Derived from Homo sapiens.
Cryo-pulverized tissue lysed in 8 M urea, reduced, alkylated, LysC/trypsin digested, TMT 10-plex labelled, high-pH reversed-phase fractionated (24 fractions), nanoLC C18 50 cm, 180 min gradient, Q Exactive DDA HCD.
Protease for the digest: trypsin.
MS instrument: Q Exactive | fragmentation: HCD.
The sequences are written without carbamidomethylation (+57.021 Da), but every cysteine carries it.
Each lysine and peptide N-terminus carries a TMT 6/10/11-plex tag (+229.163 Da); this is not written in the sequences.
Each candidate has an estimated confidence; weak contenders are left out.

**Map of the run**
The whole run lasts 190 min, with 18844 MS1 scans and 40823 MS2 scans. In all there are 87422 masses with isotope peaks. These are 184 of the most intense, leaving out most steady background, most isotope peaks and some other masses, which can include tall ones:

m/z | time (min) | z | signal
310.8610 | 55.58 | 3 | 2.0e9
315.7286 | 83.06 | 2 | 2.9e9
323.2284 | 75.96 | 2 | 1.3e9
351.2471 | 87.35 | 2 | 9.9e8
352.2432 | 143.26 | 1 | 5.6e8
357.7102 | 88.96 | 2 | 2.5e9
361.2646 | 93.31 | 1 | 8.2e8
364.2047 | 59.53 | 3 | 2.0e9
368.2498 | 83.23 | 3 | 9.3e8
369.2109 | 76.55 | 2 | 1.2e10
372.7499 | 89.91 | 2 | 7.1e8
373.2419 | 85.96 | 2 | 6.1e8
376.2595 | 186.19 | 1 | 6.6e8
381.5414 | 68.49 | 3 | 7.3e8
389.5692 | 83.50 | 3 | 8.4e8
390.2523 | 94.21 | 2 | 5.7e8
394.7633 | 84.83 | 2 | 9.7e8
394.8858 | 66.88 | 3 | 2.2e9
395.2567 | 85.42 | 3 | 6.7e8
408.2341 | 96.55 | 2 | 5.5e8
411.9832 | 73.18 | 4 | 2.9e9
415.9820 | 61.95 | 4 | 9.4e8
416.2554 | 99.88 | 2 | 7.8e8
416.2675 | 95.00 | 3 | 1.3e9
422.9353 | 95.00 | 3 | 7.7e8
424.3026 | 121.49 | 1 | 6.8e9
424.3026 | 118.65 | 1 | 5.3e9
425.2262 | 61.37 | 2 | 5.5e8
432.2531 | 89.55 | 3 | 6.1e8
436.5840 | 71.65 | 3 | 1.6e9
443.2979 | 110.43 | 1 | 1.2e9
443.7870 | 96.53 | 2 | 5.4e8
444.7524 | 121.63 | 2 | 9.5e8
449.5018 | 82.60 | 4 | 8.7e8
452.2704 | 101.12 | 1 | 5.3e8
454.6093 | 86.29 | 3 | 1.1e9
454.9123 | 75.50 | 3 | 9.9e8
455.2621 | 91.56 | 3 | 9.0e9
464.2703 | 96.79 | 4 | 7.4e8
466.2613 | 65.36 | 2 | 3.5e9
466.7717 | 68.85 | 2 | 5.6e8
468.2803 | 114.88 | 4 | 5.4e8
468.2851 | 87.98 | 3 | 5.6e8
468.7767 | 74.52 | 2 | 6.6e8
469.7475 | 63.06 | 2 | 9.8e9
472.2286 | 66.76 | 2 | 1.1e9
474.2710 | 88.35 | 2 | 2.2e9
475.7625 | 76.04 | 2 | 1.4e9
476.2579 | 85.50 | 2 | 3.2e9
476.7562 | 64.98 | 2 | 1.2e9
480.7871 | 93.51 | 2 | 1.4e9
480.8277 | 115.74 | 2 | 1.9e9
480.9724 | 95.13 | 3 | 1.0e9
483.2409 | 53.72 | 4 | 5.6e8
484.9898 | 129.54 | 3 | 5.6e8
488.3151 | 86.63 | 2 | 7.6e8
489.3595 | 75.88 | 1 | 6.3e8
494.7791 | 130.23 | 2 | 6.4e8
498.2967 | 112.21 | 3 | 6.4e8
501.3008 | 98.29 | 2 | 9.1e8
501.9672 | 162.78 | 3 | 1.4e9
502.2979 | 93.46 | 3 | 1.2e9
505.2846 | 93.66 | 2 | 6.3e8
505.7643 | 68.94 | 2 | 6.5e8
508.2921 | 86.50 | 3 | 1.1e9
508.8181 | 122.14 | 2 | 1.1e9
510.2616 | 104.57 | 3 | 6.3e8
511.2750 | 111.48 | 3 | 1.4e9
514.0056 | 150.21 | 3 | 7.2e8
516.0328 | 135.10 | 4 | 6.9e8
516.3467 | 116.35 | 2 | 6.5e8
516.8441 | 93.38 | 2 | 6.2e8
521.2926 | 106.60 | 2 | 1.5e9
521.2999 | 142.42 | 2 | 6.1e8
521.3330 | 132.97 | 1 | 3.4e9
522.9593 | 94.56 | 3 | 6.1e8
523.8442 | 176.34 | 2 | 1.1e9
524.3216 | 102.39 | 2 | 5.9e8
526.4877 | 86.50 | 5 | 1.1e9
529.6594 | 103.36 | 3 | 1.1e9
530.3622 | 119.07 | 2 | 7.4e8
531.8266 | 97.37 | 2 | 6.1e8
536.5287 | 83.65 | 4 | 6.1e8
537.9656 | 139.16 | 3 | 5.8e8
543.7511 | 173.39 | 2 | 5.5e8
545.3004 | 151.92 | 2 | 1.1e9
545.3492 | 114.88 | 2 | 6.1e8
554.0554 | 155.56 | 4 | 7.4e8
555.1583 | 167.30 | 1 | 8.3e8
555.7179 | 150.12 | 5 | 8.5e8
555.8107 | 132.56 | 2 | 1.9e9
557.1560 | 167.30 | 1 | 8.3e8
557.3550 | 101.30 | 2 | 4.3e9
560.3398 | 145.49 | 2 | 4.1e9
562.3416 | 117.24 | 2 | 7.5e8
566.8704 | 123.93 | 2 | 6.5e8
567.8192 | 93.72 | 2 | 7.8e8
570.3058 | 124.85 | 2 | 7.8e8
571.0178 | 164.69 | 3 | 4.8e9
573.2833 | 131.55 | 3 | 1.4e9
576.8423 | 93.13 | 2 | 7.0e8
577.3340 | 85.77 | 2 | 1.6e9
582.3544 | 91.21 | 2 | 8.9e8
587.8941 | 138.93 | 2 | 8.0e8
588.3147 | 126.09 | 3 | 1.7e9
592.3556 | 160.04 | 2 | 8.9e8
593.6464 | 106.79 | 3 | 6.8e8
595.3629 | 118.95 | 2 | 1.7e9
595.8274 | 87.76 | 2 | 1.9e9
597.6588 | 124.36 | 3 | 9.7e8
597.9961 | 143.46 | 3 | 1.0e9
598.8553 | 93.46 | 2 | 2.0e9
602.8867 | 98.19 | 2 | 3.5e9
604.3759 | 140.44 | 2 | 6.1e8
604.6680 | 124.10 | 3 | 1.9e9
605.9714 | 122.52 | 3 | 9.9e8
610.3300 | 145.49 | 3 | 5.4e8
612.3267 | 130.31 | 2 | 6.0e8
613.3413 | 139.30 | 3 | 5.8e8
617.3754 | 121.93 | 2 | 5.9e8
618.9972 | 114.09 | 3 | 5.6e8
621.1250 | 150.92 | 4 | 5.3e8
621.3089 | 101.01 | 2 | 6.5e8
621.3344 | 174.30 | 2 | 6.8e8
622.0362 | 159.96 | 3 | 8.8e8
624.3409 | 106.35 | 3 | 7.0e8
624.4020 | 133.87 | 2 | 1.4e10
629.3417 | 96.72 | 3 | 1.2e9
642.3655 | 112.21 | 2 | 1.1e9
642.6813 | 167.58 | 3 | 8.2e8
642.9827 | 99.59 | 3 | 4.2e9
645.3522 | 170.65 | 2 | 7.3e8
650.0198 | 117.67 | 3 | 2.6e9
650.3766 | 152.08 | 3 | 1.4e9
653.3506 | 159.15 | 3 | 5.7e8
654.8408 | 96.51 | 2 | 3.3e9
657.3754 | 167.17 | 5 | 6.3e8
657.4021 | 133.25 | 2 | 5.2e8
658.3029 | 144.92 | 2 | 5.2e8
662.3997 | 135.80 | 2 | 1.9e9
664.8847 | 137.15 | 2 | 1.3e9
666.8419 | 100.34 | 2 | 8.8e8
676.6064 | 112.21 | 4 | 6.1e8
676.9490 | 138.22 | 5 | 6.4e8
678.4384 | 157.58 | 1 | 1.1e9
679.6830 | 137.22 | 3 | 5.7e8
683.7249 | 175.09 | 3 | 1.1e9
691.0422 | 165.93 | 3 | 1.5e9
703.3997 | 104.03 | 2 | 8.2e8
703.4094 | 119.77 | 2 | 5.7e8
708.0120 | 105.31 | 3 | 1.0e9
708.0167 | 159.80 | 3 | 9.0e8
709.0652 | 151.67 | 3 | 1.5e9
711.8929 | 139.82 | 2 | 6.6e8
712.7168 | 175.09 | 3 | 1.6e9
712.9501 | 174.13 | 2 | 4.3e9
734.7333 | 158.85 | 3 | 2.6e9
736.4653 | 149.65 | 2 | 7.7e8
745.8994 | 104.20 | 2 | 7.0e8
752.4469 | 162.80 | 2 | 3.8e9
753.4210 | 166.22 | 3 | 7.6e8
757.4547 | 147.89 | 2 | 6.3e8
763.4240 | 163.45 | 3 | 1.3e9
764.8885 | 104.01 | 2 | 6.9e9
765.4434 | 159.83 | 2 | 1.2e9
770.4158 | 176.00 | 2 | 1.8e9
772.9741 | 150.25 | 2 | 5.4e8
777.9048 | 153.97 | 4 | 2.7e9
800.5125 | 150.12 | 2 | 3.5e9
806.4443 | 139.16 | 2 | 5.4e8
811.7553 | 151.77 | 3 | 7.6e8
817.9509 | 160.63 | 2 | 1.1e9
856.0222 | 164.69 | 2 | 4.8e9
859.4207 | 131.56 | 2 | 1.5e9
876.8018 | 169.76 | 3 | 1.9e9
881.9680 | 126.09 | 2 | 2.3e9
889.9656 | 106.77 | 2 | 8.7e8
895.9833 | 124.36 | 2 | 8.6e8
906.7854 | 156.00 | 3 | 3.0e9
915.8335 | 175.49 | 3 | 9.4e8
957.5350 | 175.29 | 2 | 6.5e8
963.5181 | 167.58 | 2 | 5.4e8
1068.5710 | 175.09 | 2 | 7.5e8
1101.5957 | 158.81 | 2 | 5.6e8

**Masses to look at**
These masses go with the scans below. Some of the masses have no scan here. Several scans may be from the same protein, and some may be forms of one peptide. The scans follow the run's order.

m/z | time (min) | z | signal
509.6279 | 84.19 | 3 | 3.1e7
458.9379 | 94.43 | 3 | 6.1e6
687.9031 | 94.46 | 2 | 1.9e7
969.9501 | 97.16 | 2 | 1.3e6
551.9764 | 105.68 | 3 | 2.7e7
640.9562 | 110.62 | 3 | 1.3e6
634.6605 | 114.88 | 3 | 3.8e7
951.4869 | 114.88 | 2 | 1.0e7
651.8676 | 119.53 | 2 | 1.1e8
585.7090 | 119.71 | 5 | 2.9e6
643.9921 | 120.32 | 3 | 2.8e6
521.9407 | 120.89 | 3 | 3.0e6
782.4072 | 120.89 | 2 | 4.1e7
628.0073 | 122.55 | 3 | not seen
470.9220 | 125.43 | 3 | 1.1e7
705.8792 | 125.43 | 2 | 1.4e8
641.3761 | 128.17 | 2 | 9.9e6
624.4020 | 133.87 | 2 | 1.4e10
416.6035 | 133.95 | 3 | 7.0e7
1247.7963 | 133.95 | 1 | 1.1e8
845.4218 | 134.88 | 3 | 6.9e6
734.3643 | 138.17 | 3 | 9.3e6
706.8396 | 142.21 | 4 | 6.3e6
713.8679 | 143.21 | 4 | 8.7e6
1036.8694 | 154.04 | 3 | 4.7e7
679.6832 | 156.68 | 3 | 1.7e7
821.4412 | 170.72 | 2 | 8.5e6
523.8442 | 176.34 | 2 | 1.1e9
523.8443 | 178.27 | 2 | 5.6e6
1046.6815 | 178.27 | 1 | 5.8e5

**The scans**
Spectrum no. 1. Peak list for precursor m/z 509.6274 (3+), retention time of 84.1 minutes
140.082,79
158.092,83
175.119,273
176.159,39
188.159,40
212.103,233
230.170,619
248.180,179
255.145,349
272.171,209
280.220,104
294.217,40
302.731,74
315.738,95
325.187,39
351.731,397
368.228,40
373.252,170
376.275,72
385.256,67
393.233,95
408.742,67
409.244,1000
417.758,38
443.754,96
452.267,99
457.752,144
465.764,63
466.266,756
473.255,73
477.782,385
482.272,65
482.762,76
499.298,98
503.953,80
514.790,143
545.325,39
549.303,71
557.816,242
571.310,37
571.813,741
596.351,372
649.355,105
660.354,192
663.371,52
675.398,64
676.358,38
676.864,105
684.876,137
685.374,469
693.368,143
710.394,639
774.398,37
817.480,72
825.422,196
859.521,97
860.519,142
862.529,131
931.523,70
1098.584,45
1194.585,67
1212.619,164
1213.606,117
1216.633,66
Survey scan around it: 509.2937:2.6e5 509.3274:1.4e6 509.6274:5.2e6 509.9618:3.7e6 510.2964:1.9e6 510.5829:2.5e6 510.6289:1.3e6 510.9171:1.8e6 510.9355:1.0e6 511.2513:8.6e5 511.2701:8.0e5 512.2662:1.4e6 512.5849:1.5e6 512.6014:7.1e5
Identified fragments: y1-NH3 (158.092), y1 (175.119), int. NP (212.103), tag ion (230.170), y2-NH3 (255.145), y2 (272.171), b1++ (294.217), int. PNL (325.187), b2++ (351.731), y3-NH3 (368.228), y3 (385.256), b3++ (409.244), b4-NH3++ (457.752), b4++ (466.266), y4-NH3 (482.272), y4 (499.298), precursor-NH3+++ (503.953), b5++ (514.790), b6++ (571.813), y5 (596.351), y6-NH3 (693.368), y6 (710.394), b3 (817.480), y7 (825.422), b4 (931.523)
Interpretation: KDDNPNLPR
Conf.: secure
Alternative assignments: none

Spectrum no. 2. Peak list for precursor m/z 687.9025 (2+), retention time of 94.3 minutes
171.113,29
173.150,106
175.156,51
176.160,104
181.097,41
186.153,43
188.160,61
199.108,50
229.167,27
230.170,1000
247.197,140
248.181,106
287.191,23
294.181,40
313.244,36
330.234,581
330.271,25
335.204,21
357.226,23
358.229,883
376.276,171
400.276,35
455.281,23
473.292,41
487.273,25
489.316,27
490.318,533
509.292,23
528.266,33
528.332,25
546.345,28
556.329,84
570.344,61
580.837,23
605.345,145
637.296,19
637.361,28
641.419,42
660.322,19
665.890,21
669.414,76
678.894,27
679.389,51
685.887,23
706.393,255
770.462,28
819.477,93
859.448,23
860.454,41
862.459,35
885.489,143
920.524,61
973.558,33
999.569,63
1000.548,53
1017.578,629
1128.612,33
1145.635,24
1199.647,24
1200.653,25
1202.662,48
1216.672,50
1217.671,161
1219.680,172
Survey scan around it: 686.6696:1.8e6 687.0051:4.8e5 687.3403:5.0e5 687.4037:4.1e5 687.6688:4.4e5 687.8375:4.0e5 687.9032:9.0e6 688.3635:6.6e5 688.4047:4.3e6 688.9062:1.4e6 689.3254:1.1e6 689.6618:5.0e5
Identified fragments: int. PT-CO (171.113), int. PT-H2O (181.097), int. PT (199.108), tag ion (230.170), a1 (330.234), b1 (358.229), y1 (376.276), b2 (455.281), y2-NH3 (473.292), y2 (490.318), y7++ (509.292), int. PTITD (528.266), a3 (528.332), b3 (556.329), y3 (605.345), a4 (641.419), b4 (669.414), precursor-H2O++ (678.894), precursor-NH3++ (679.389), y4 (706.393), b5 (770.462), y5 (819.477), b6 (885.489), y6 (920.524), y7-H2O (999.569), y7-NH3 (1000.548), y7 (1017.578)
Interpretation: QPTITDNK
Conf.: secure
Alternative assignments: none

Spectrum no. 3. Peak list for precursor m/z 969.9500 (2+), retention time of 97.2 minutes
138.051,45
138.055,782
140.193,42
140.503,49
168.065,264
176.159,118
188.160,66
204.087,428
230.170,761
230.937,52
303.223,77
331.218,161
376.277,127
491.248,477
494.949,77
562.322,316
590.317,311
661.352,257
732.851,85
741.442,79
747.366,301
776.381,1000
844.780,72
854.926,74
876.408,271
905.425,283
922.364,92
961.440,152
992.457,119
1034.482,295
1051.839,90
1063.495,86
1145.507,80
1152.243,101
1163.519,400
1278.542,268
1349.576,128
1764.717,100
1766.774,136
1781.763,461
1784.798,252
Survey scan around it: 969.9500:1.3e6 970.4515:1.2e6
Identified fragments: tag ion (230.170), a1 (303.223), b1 (331.218), y1 (376.277), b2 (491.248), a3 (562.322), b3 (590.317), b4 (661.352), y4 (747.366), b5 (776.381), y5 (876.408), b6 (905.425), precursor-NH3++ (961.440), b7 (992.457), y7 (1034.482), b8 (1063.495), y8-H2O (1145.507), y8 (1163.519), y9 (1278.542), y10 (1349.576)
Interpretation: TCVADESAENCD[Dehydrated]K
Conf.: probable
Alternative assignments: none

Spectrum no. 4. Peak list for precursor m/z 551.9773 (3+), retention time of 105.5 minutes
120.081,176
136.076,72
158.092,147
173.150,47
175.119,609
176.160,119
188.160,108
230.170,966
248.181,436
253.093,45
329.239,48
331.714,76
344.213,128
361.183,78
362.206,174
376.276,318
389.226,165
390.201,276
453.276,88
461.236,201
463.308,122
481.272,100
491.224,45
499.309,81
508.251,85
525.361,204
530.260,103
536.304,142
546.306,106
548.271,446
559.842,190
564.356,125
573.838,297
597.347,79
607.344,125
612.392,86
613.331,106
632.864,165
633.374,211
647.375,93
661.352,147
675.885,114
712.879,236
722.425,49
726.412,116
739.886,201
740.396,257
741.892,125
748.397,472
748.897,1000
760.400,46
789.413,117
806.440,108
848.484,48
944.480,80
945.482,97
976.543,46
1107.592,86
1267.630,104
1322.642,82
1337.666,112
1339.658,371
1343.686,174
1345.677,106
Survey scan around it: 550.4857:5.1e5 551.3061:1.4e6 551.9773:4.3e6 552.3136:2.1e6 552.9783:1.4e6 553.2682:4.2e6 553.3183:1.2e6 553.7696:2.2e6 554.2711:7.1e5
Identified fragments: Imm-F (120.081), y1-NH3 (158.092), y1 (175.119), tag ion (230.170), y3 (361.183), a1 (362.206), b1 (390.201), b2 (461.236), y4-NH3 (491.224), y4 (508.251), b3-H2O (530.260), precursor-NH3+++ (546.306), b3 (548.271), b6++ (573.838), y8++ (597.347), y9++ (632.864), b7++ (647.375), b4 (661.352), b8++ (675.885), b5 (789.413), y5-NH3 (848.484), y6-NH3 (976.543)
Interpretation: CASLQKFGER
Conf.: favoured
Alternative assignments: CASIQKFGER - outside chance
Mass alone cannot separate the I and L versions.

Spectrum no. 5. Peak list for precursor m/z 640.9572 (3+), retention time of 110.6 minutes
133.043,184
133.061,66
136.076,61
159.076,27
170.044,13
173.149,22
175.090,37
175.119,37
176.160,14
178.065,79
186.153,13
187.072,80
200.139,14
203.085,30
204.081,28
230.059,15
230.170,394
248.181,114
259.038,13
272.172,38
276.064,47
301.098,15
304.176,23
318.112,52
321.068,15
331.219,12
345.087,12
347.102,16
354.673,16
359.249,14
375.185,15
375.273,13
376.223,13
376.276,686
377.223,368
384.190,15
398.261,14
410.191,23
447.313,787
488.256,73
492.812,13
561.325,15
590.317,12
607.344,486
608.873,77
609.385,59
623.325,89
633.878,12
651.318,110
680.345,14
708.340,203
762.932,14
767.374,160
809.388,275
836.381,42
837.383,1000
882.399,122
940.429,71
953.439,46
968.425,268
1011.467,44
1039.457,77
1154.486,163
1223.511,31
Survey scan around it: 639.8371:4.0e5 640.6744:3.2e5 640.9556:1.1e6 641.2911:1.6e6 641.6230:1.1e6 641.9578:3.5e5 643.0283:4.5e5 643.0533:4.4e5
Identified fragments: Imm-C(cam) (133.043), Imm-Y (136.076), int. GE-CO (159.076), int. MA-CO (175.090), int. GE (187.072), int. MA (203.085), tag ion (230.170), int. DC (276.064), y3++ (304.176), int. GEM (318.112), int. CC (321.068), a1 (331.219), int. ADC (347.102), y1-NH3 (359.249), y1 (376.276), y4++ (384.190), y2 (447.313), b2 (488.256), y3-NH3 (590.317), y3 (607.344), a3 (623.325), b3 (651.318), a4 (680.345), b4 (708.340), y4 (767.374), a5 (809.388), b5 (837.383), y5 (882.399), a6 (940.429), y6 (953.439), b6 (968.425), a7 (1011.467), b7 (1039.457), b8 (1154.486)
Interpretation: ET[Formyl]YGEMADCCAK
Conf.: probable
Alternative assignments: none

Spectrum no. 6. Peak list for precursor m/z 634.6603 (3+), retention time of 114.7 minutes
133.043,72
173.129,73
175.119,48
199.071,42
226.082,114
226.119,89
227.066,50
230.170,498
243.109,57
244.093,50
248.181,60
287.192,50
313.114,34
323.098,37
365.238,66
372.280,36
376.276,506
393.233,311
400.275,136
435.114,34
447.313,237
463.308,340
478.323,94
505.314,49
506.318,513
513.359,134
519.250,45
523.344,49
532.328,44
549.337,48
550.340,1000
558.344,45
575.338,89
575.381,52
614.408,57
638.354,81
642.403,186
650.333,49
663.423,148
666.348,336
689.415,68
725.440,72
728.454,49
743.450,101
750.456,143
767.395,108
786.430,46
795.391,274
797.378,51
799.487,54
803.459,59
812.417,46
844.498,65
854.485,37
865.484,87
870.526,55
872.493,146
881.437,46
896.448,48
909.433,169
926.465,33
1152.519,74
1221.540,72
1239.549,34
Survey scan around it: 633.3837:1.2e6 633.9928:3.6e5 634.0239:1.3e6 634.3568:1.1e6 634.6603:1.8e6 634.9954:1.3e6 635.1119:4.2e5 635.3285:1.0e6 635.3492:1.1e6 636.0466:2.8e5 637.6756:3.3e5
Identified fragments: Imm-C(cam) (133.043), int. EN-H2O (226.082), tag ion (230.170), int. NQ (243.109), int. EN (244.093), a1 (365.238), y1 (376.276), b1 (393.233), y2 (463.308), a2 (478.323), b2 (506.318), y3-H2O (532.328), y3 (550.340), a3 (638.354), y4 (663.423), b3 (666.348), y5 (750.456), a4 (767.395), b4 (795.391), y6 (865.484), a5 (881.437), b5 (909.433), b7 (1152.519), b8-H2O (1221.540), b8 (1239.549)
Interpretation: YICENQDSISSK
Conf.: secure
Alternative assignments: none

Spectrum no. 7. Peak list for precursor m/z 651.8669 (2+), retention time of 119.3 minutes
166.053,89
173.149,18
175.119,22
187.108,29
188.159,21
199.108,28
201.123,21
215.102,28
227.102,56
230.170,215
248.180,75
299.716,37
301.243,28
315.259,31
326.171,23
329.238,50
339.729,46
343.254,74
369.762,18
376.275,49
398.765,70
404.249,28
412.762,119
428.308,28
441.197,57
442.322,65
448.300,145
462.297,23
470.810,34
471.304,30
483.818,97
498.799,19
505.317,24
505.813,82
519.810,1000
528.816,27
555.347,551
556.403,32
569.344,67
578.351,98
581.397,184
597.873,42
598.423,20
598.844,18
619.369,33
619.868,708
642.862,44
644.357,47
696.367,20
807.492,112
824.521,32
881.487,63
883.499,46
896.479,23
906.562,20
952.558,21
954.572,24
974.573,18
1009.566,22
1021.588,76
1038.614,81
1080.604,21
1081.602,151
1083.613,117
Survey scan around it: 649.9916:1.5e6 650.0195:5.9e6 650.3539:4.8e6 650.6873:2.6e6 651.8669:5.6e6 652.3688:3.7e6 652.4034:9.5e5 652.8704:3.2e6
Identified fragments: y1 (166.053), y2-CH4SO (201.123), tag ion (230.170), a1 (315.259), int. PEV (326.171), b4-NH3++ (339.729), b1 (343.254), b5-NH3++ (404.249), b5++ (412.762), int. PEVD (441.197), b2 (442.322), b6++ (462.297), b7++ (519.810), b8++ (569.344), b3-NH3 (581.397), b3 (598.423), precursor-CH4SO++ (619.868), precursor-H2O++ (642.862), b5-NH3 (807.492), b5 (824.521), y8-CH4SO (896.479), b6-NH3 (906.562), b7-NH3 (1021.588), b7 (1038.614)
Interpretation: LVRPEVDVM[Oxidation]
Conf.: secure
Alternative assignments: none

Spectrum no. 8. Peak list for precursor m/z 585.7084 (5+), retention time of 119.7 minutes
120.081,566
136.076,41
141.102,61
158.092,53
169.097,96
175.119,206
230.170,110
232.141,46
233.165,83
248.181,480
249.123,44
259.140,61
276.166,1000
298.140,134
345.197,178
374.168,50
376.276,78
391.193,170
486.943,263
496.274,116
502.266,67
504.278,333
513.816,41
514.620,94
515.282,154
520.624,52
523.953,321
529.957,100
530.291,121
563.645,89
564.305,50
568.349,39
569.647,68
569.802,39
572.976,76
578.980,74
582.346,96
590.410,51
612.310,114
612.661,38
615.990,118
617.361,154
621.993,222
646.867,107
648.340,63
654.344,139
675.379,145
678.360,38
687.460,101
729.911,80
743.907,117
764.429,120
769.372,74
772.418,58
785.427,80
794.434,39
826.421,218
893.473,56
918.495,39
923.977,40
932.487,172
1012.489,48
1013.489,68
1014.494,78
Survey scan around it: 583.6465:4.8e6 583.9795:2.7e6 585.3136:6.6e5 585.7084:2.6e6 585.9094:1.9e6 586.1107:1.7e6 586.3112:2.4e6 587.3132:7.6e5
Identified fragments: Imm-F (120.081), int. PA-CO (141.102), y1-NH3 (158.092), int. PA (169.097), y1 (175.119), tag ion (230.170), int. TF (249.123), y2-NH3 (259.140), y2 (276.166), int. EPA (298.140), y3-NH3 (374.168), y3 (391.193), b12+++ (496.274), y4 (504.278), b8++ (513.816), b13+++ (529.957), b13+++ M+1 (530.291), b14+++ (578.980), b9++ (582.346), y5 (617.361), b15+++ (621.993), b10++ (646.867), b16+++ (654.344), b11++ (675.379), b12++ (743.907), y6 (764.429), b13-H2O++ (785.427), b13++ (794.434), y7 (893.473), b15-NH3++ (923.977), b15++ (932.487)
Interpretation: VRVSGQGLHEGHTFEPAEFIIDTR
Conf.: secure
Alternative assignments: none

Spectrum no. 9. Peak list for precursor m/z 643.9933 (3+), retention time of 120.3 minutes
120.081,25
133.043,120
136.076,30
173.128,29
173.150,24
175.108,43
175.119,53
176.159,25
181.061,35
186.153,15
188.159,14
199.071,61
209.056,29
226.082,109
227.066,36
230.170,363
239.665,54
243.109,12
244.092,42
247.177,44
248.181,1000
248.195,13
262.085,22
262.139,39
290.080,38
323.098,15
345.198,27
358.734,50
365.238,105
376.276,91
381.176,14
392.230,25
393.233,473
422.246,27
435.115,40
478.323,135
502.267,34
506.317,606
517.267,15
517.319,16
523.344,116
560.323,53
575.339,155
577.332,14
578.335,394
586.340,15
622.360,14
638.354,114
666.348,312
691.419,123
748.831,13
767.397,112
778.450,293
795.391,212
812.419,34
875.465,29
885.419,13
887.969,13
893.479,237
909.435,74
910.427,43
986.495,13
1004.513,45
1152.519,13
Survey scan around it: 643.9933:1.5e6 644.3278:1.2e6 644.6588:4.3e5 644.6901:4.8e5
Identified fragments: Imm-C(cam) (133.043), Imm-Y (136.076), int. EN-H2O (226.082), tag ion (230.170), int. NQ (243.109), int. EN (244.092), int. CE-CO (262.085), int. CE (290.080), a1 (365.238), y1 (376.276), b1 (393.233), a2 (478.323), y7-H2O++ (502.267), b2 (506.317), y3-H2O (560.323), y3 (578.335), a3 (638.354), b3 (666.348), y4 (691.419), a4 (767.397), y5 (778.450), b4 (795.391), y6-H2O (875.465), y6 (893.479), b5 (909.435), y7-NH3 (1004.513), b7 (1152.519)
Interpretation: YICENQDSIS[Formyl]SK
Conf.: uncertain
Alternative assignments: YICENQDSISS[Formyl]K - uncertain
The fragments leave the site open.

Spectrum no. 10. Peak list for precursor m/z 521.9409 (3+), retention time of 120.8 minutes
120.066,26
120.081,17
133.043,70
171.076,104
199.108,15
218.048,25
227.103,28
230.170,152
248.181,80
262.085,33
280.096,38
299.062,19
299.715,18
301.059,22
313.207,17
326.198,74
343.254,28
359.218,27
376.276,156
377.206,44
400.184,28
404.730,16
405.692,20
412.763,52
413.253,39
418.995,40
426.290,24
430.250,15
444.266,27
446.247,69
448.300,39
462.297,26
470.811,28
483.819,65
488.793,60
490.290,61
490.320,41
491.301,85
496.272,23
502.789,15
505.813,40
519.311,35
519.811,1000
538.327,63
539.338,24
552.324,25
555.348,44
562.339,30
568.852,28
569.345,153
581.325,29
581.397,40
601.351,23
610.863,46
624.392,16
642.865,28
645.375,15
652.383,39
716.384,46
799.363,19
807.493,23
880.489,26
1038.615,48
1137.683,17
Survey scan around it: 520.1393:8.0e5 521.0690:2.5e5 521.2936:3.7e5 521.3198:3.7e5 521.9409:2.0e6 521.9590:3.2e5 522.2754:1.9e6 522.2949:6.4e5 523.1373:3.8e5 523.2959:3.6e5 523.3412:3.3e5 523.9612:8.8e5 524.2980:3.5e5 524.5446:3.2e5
Against scan 7, the neutral mass is about 261.08 Da heavier. Shared peaks include that scan's b1, b5++, b6++, b7, b7++ and b8++.
Identified fragments: y1 (120.066), Imm-C(cam) (133.043), int. PE-CO (199.108), int. PE (227.103), tag ion (230.170), y2-H2O (262.085), y2 (280.096), b3++ (299.715), b1 (343.254), b5++ (412.763), b6++ (462.297), b7++ (519.811), b8++ (569.345), b3-NH3 (581.397), b9++ (642.865), b5-NH3 (807.493), b7 (1038.615), b8 (1137.683)
Interpretation: LVRPEVDVM[Oxidation]CT
Conf.: secure
Alternative assignments: none

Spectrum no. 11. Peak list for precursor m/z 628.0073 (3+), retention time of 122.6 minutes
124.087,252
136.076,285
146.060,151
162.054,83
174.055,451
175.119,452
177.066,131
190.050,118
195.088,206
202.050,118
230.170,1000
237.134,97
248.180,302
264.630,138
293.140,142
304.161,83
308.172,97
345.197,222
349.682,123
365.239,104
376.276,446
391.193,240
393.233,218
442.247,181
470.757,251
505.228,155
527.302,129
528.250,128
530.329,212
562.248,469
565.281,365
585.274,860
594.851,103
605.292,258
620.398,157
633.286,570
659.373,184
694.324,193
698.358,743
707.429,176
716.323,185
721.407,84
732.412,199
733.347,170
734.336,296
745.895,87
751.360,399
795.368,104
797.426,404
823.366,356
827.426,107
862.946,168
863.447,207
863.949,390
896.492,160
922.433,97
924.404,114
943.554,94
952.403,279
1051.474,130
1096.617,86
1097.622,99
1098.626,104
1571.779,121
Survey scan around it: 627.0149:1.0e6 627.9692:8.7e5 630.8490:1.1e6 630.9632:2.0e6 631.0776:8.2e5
Identified fragments: Imm-Y (136.076), tag ion (230.170), a1 (365.239), y1 (376.276), b1 (393.233), y7++ (530.329), b3 (565.281), y8++ (594.851), y3 (620.398), y9++ (659.373), b4 (694.324), y4 (707.429), a5 (795.368), b5 (823.366), b6 (922.433), y6-NH3 (943.554)
Interpretation: YGDEEVPRSPFK
Conf.: secure
Alternative assignments: none

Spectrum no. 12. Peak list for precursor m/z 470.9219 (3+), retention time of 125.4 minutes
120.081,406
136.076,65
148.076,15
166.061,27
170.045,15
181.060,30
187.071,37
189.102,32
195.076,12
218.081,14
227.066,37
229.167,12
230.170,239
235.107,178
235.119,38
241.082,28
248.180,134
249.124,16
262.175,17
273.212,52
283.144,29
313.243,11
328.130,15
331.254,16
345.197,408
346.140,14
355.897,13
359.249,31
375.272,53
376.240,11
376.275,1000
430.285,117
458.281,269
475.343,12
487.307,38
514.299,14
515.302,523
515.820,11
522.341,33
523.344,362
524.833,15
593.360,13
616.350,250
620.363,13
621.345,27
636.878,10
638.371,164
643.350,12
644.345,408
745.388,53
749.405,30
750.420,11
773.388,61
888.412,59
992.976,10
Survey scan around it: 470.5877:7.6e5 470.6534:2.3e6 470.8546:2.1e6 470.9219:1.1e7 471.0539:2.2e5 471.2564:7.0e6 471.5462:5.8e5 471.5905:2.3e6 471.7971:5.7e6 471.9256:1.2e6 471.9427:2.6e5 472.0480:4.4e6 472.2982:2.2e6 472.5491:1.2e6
Identified fragments: Imm-F (120.081), int. GE (187.071), tag ion (230.170), y2++ (262.175), b1 (345.197), y1-NH3 (359.249), y1 (376.275), a2 (430.285), b2 (458.281), a3 (487.307), b3 (515.302), y2 (523.344), a4 (616.350), y3-H2O (620.363), y3-NH3 (621.345), y3 (638.371), b4 (644.345), a5 (745.388), y4-H2O (749.405), b5 (773.388), b6 (888.412)
Interpretation: DLGEEN[Deamidated]FK
Conf.: secure
Alternative assignments: none

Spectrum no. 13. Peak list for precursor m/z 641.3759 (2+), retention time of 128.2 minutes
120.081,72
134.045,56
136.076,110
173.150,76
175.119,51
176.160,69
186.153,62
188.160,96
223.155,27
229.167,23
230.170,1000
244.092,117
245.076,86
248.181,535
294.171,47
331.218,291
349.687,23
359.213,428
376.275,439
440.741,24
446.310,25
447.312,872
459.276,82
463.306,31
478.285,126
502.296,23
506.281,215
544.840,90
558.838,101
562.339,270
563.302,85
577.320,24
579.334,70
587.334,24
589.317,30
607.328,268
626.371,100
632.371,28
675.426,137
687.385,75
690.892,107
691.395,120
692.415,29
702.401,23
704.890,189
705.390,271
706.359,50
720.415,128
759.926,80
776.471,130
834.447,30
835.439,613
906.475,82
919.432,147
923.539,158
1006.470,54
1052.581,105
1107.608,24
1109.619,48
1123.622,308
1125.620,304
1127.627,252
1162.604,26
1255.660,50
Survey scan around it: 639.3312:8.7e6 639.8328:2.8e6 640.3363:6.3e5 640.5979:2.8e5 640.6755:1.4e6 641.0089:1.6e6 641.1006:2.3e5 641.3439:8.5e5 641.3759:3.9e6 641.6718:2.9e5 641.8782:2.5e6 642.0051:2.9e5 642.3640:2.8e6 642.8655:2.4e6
Identified fragments: Imm-F (120.081), tag ion (230.170), a1 (331.218), b1 (359.213), y1 (376.275), y2 (447.312), a2 (478.285), b2 (506.281), y3 (562.339), a3 (579.334), b3-H2O (589.317), b3 (607.328), precursor-H2O++ (632.371), y4 (675.426), a4 (692.415), b4-H2O (702.401), b4 (720.415), y5 (776.471), b5 (835.439), b6 (906.475), y6 (923.539)
Interpretation: EFTIDAK
Conf.: secure
Alternative assignments: none

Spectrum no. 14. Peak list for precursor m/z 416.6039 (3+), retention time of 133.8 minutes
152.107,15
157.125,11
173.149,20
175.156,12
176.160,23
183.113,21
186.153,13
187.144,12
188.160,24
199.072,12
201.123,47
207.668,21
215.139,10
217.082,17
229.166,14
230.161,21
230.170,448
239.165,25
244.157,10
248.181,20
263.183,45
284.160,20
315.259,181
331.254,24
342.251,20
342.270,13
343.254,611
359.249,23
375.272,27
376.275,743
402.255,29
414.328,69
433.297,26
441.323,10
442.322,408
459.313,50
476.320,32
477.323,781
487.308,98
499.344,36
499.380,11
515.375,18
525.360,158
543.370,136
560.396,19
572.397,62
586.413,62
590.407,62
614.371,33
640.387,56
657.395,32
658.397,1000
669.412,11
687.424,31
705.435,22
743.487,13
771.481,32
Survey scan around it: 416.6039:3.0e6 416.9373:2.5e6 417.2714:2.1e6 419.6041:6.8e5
Identified fragments: int. VT-H2O (183.113), int. LT-CO (187.144), int. TD-H2O (199.072), int. VT (201.123), int. LT (215.139), int. TD (217.082), y2-H2O++ (230.161), tag ion (230.170), y2++ (239.165), a1 (315.259), b1 (343.254), y1-NH3 (359.249), y1 (376.275), a2 (414.328), b2 (442.322), y2-H2O (459.313), y2 (477.323), a3 (515.375), b3-H2O (525.360), b3 (543.370), y3-H2O (572.397), y3 (590.407), b4-H2O (640.387), b4 (658.397), y4-H2O (687.424), y4 (705.435), a5 (743.487), b5 (771.481)
Interpretation: LVTDLTK
Conf.: secure
Alternative assignments: none

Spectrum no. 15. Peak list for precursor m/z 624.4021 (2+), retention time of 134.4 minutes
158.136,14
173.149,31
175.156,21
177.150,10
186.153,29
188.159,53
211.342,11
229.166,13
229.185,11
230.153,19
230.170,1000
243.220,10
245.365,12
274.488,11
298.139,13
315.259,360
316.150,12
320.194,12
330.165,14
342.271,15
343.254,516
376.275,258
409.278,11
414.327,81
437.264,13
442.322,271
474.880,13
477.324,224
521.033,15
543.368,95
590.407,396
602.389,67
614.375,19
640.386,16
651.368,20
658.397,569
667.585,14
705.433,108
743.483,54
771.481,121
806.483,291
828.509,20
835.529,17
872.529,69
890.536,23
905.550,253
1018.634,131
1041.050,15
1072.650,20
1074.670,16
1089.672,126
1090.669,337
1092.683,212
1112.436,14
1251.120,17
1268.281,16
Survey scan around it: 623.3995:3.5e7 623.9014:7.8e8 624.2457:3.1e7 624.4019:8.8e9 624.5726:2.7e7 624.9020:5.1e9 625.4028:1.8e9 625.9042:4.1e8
The same neutral mass as scan 14, at another charge. Shared peaks include scan 14's b2, b3, b4, b5, y1, y2, y3 and y4.
Identified fragments: tag ion (230.170), int. VTD-H2O (298.139), a1 (315.259), int. VTD (316.150), int. TDL (330.165), b1 (343.254), y1 (376.275), a2 (414.327), b2 (442.322), y2 (477.324), b3 (543.368), y3 (590.407), b4-H2O (640.386), b4 (658.397), y4 (705.433), a5 (743.483), b5 (771.481), y5 (806.483), b6 (872.529), y6 (905.550)
Interpretation: LVTDLTK
Conf.: secure
Alternative assignments: none

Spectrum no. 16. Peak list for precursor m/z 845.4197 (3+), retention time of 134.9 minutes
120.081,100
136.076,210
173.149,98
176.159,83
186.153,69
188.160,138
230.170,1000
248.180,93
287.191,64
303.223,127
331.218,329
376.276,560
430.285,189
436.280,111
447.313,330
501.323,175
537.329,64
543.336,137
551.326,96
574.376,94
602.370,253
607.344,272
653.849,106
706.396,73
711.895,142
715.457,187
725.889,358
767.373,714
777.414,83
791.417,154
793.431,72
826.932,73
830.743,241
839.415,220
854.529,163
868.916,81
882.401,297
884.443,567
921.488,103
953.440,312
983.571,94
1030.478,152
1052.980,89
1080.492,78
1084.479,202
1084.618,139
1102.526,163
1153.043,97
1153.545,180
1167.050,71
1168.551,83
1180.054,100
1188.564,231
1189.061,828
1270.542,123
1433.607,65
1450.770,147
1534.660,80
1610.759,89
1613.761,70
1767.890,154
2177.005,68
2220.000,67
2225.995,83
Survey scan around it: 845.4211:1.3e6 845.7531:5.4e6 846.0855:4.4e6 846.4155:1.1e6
Compared with scan 5, the neutral mass is about 613.39 Da heavier. Recurring here: that scan's y1, y2, y3, y4, y5 and y6. Moved by the same mass: that scan's b5 to 1450.770 (b11 here), b8 to 1767.890 (b14 here).
Identified fragments: Imm-Y (136.076), tag ion (230.170), a1 (303.223), b1 (331.218), y1 (376.276), b2 (430.285), b6++ (436.280), y2 (447.313), b3 (501.323), b8++ (551.326), a4 (574.376), b4 (602.370), y3 (607.344), b5 (715.457), b11++ (725.889), y4 (767.373), b12++ (791.417), b13++ (826.932), precursor-H2O+++ (839.415), b6-NH3 (854.529), y5 (882.401), b14++ (884.443), y6 (953.440), b7-NH3 (983.571), y16++ (1052.980), y7 (1084.479), b8-NH3 (1084.618), y17++ (1102.526), y9 (1270.542), y10 (1433.607), b11 (1450.770), y11 (1534.660), b14 (1767.890)
Interpretation: TVATLRETYGEMADCCAK
Conf.: secure
Alternative assignments: none

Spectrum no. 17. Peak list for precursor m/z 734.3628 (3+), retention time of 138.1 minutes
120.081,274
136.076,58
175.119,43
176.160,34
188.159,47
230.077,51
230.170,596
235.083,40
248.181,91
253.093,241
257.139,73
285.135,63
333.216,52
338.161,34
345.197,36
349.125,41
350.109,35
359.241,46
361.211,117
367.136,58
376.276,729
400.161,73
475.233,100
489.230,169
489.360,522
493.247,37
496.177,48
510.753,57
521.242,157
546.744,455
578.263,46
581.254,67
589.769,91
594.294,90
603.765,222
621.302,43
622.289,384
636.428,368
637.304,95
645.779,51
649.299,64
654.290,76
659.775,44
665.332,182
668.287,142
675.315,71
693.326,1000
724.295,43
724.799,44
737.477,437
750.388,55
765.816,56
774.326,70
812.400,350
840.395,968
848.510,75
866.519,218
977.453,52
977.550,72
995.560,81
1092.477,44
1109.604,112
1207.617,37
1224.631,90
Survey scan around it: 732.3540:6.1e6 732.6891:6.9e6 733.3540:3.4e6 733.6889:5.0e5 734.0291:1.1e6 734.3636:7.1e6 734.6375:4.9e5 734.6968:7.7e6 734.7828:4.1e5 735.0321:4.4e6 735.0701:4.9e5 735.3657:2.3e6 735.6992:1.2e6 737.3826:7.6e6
Identified fragments: Imm-F (120.081), int. DN (230.077), tag ion (230.170), int. HD (253.093), int. FH-CO (257.139), int. FH (285.135), a1 (333.216), b1 (361.211), int. HDN (367.136), y1 (376.276), int. FHD (400.161), b6++ (489.230), y2 (489.360), a2 (493.247), int. HDNE (496.177), b2 (521.242), b7++ (546.744), a3 (594.294), b8++ (603.765), b3 (622.289), y3 (636.428), b9-NH3++ (659.775), a4 (665.332), b9++ (668.287), b4-H2O (675.315), b4 (693.326), b10-NH3++ (724.295), b10-NH3++ M+1 (724.799), y4 (737.477), b11-H2O++ (774.326), a5 (812.400), b5 (840.395), y5-H2O (848.510), y5 (866.519), b6 (977.453), y6-H2O (977.550), y6 (995.560), b7 (1092.477), y7 (1109.604), y8 (1224.631)
Interpretation: MCTAFHDNEETFLK
Conf.: secure
Alternative assignments: none

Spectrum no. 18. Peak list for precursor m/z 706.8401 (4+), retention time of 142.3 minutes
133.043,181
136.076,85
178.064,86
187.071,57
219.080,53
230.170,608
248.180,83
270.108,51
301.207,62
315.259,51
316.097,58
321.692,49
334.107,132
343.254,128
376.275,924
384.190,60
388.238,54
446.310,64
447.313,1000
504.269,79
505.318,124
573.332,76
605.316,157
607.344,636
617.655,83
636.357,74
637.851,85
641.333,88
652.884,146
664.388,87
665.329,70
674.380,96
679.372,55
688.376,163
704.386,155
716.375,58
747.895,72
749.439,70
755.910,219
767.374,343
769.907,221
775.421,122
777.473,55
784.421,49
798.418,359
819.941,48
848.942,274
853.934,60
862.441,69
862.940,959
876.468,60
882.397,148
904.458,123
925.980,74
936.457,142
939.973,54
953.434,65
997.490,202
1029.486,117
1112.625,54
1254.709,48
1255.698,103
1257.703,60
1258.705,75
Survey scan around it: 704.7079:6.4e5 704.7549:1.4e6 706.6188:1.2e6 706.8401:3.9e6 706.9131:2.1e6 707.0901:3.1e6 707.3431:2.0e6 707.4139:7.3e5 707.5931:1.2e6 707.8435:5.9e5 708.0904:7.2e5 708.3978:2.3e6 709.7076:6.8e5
Identified fragments: no assignments
Interpretation: no reliable match

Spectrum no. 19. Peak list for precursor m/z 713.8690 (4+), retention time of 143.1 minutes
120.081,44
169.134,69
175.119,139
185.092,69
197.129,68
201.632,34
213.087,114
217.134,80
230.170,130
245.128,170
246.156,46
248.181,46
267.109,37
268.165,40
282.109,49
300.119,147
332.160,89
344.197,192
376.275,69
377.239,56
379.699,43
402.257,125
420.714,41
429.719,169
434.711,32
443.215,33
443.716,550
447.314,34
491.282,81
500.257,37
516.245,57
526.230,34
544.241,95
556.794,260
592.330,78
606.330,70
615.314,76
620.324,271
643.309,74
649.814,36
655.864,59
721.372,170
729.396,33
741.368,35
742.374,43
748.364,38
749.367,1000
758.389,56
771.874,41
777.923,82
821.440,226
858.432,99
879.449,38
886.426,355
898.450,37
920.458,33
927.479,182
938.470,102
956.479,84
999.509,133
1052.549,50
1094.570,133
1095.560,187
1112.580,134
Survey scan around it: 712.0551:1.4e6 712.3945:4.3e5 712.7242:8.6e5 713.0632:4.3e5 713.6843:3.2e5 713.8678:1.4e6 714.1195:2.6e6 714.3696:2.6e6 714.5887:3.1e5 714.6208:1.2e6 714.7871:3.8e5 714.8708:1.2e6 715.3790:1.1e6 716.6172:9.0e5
Identified fragments: Imm-F (120.081), int. VP-CO (169.134), y1 (175.119), int. SP (185.092), int. VP (197.129), y3++ (201.632), int. PD (213.087), int. PF-CO (217.134), tag ion (230.170), int. PF (245.128), int. EH (267.109), int. PVA (268.165), int. PDS-H2O (282.109), int. PDS (300.119), int. SPF (332.160), int. PFV (344.197), b1 (377.239), y7++ (379.699), y3 (402.257), b5-H2O++ (434.711), b5++ (443.716), b2 (491.282), b6++ (500.257), int. PDSPF (544.241), y11++ (556.794), a3 (592.330), y12++ (606.330), b3 (620.324), int. PDSPFV (643.309), b9++ (649.814), y13++ (655.864), a4 (721.372), y14++ (729.396), y7-NH3 (741.368), b4 (749.367), y7 (758.389), b11++ (771.874), y15++ (777.923), y16++ (821.440), a5 (858.432), b5 (886.426), y9-H2O (898.450), y18++ (927.479), b6 (999.509), y20++ (1052.549), y11-H2O (1094.570), y11-NH3 (1095.560), y11 (1112.580)
Interpretation: FNEEHIPDSPFVVPVASPSGDARR
Conf.: secure
Alternative assignments: none

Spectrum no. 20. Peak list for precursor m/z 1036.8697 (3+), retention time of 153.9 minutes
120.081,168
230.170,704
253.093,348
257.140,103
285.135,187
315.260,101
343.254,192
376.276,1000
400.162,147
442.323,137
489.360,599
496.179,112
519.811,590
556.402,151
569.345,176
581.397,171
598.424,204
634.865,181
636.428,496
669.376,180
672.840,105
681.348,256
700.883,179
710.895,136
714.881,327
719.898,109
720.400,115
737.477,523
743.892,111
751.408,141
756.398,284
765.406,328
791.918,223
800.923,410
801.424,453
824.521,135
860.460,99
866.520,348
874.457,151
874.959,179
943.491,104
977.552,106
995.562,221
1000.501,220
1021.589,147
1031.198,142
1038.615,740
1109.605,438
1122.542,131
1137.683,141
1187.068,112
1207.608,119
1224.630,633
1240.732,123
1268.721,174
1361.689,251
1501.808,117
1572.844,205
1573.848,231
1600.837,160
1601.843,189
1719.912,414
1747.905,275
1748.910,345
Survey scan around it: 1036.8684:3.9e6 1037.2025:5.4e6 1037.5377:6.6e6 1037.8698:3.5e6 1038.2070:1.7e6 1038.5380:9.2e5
Against scan 17, the neutral mass is about 907.52 Da heavier. Recurring here: that scan's y1, y2, y3, y4, y5, y6, y7 and y8. Moved by the same mass, divided by the ion's charge: that scan's b1 to 1268.721 (b9 here), b4 to 1600.837 (b12 here), b5 to 1747.905 (b13 here), b7++ to 1000.501 (b15++ here).
Identified fragments: Imm-F (120.081), tag ion (230.170), int. HD (253.093), int. FH-CO (257.140), int. FH (285.135), a1 (315.260), b1 (343.254), y1 (376.276), int. FHD (400.162), b2 (442.323), y2 (489.360), int. HDNE (496.179), b7++ (519.811), b8++ (569.345), b3-NH3 (581.397), b3 (598.424), b9++ (634.865), y3 (636.428), y9-NH3++ (672.840), y9++ (681.348), b10++ (714.881), y4 (737.477), b11-H2O++ (756.398), b11++ (765.406), b12-H2O++ (791.918), b12++ (800.923), b12++ M+1 (801.424), b5 (824.521), y5 (866.520), b13++ (874.457), b13++ M+1 (874.959), y6-H2O (977.552), y6 (995.562), b15++ (1000.501), b7-NH3 (1021.589), precursor-NH3+++ (1031.198), b7 (1038.615), y7 (1109.605), b8 (1137.683), y8-NH3 (1207.608), y8 (1224.630), a9 (1240.732), b9 (1268.721), y9 (1361.689), a12 (1572.844), a12 M+1 (1573.848), b12 (1600.837), b12 M+1 (1601.843), a13 (1719.912), b13 (1747.905), b13 M+1 (1748.910)
Interpretation: LVRPEVDVMCTAFHDNEETFLK
Conf.: secure
Alternative assignments: none

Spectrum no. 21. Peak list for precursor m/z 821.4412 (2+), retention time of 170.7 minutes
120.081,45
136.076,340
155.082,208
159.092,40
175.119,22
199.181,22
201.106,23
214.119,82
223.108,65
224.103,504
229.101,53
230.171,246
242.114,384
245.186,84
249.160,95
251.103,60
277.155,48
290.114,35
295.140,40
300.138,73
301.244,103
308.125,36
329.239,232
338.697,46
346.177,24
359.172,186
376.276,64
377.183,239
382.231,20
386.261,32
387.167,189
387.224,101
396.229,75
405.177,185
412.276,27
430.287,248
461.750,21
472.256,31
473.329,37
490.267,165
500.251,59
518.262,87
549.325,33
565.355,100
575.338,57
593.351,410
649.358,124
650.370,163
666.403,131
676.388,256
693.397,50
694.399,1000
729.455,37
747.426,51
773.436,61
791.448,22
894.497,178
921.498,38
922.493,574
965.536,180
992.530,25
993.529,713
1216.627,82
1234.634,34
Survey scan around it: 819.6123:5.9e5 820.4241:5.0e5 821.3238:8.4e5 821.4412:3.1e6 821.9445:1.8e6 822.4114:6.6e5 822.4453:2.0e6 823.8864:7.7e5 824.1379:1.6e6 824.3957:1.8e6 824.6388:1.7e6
Identified fragments: Imm-Y (136.076), int. PG (155.082), int. PM-CO (201.106), int. SY-CO (223.108), int. PGS-H2O (224.103), int. PM (229.101), tag ion (230.171), int. PGS (242.114), y2 (245.186), int. YL-CO (249.160), int. SY (251.103), int. YL (277.155), int. GSY-H2O (290.114), int. PMA (300.138), a1 (301.244), int. GSY (308.125), b1 (329.239), int. PGSY (405.177), b2-H2O (412.276), b2 (430.287), int. PGSYL (518.262), a3 (565.355), b3-H2O (575.338), b3 (593.351), y6 (649.358), a4 (666.403), b4-H2O (676.388), b4 (694.399), b5-H2O (773.436), b5 (791.448), a6 (894.497), b6 (922.493), a7 (965.536), b7 (993.529), b10-H2O (1216.627), b10 (1234.634)
Interpretation: VTYTPMAPGSYLI
Conf.: secure
Alternative assignments: none

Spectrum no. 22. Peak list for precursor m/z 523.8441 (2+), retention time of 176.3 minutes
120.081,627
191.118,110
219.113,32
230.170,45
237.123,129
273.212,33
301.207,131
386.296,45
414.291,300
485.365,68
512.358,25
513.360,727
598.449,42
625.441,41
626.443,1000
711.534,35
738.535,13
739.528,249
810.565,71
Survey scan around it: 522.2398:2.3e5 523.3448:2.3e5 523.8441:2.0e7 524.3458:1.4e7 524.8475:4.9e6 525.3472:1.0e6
Identified fragments: Imm-F (120.081), y2-H2O (219.113), tag ion (230.170), y2 (237.123), a1 (273.212), b1 (301.207), a2 (386.296), b2 (414.291), a3 (485.365), b3 (513.360), a4 (598.449), b4 (626.443), a5 (711.534), b5 (739.528), b6 (810.565)
Interpretation: ALVLIAFA
Conf.: secure
Alternative assignments: none

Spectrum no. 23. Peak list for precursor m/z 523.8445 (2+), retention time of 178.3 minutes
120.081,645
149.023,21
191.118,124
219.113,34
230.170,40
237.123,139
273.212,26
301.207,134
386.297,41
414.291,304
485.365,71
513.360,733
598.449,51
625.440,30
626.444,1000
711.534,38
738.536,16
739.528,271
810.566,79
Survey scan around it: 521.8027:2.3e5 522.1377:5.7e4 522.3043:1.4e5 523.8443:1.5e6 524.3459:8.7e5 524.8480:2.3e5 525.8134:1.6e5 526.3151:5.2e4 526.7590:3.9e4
Same precursor as scan 22, but 2 min later. Shared peaks include that scan's b1, b2, b3, b4, b5, b6 and y2.
Identified fragments: Imm-F (120.081), y2-H2O (219.113), tag ion (230.170), y2 (237.123), a1 (273.212), b1 (301.207), a2 (386.297), b2 (414.291), a3 (485.365), b3 (513.360), a4 (598.449), b4 (626.444), a5 (711.534), b5 (739.528), b6 (810.566)
Interpretation: ALVLIAFA
Conf.: secure
Alternative assignments: none

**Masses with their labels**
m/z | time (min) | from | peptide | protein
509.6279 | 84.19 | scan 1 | KDDNPNLPR | ALB
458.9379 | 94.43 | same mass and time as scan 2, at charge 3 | QPTITDNK | FLNA
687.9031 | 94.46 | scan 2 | QPTITDNK | FLNA
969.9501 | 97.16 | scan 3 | TCVADESAENCD[Dehydrated]K | ALB
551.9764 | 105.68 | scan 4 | CASLQKFGER (I or L uncertain) | ALB
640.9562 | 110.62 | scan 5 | ET[Formyl]YGEMADCCAK | ALB
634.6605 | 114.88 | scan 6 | YICENQDSISSK | ALB
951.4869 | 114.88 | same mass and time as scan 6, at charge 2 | YICENQDSISSK | ALB
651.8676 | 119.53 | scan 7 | LVRPEVDVM[Oxidation] | ALB
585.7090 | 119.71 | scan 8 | VRVSGQGLHEGHTFEPAEFIIDTR | FLNA
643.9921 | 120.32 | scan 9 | YICENQDSIS[Formyl]SK (site uncertain) | ALB
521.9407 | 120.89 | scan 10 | LVRPEVDVM[Oxidation]CT | ALB
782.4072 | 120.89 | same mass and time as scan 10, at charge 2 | LVRPEVDVM[Oxidation]CT | ALB
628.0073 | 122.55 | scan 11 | YGDEEVPRSPFK | FLNA
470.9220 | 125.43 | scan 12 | DLGEEN[Deamidated]FK | ALB
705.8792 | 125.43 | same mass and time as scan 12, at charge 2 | DLGEEN[Deamidated]FK | ALB
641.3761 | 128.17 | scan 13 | EFTIDAK | FLNA
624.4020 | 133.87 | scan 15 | LVTDLTK | ALB
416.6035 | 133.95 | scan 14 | LVTDLTK | ALB
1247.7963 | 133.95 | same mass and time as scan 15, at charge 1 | LVTDLTK | ALB
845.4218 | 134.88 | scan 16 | TVATLRETYGEMADCCAK | ALB
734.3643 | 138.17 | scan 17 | MCTAFHDNEETFLK | ALB
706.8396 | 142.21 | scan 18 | unknown | -
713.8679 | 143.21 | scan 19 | FNEEHIPDSPFVVPVASPSGDARR | FLNA
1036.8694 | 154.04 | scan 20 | LVRPEVDVMCTAFHDNEETFLK | ALB
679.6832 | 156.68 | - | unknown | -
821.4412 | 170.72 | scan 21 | VTYTPMAPGSYLI | FLNA
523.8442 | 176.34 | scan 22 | ALVLIAFA | ALB
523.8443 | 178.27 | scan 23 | ALVLIAFA | ALB
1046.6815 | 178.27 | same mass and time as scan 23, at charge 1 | ALVLIAFA | ALB

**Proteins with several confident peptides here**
- Scans 1, 3, 4, 5, 6, 7, 9, 10, 12, 14, 15, 16, 17, 20, 22 and 23: 13 peptides of Albumin (ALB, P02768). These scans cover residues 37-52, 76-88, 100-117, 130-160, 224-233, 258-264 and 287-298 of its 609 residues.
- Scans 2, 8, 11, 13, 19 and 21: 6 peptides of Filamin-A (FLNA, P21333). These scans cover residues 1525-1536, 1567-1573, 1817-1824, 2050-2073, 2311-2334 and 2485-2497 of its 2647 residues.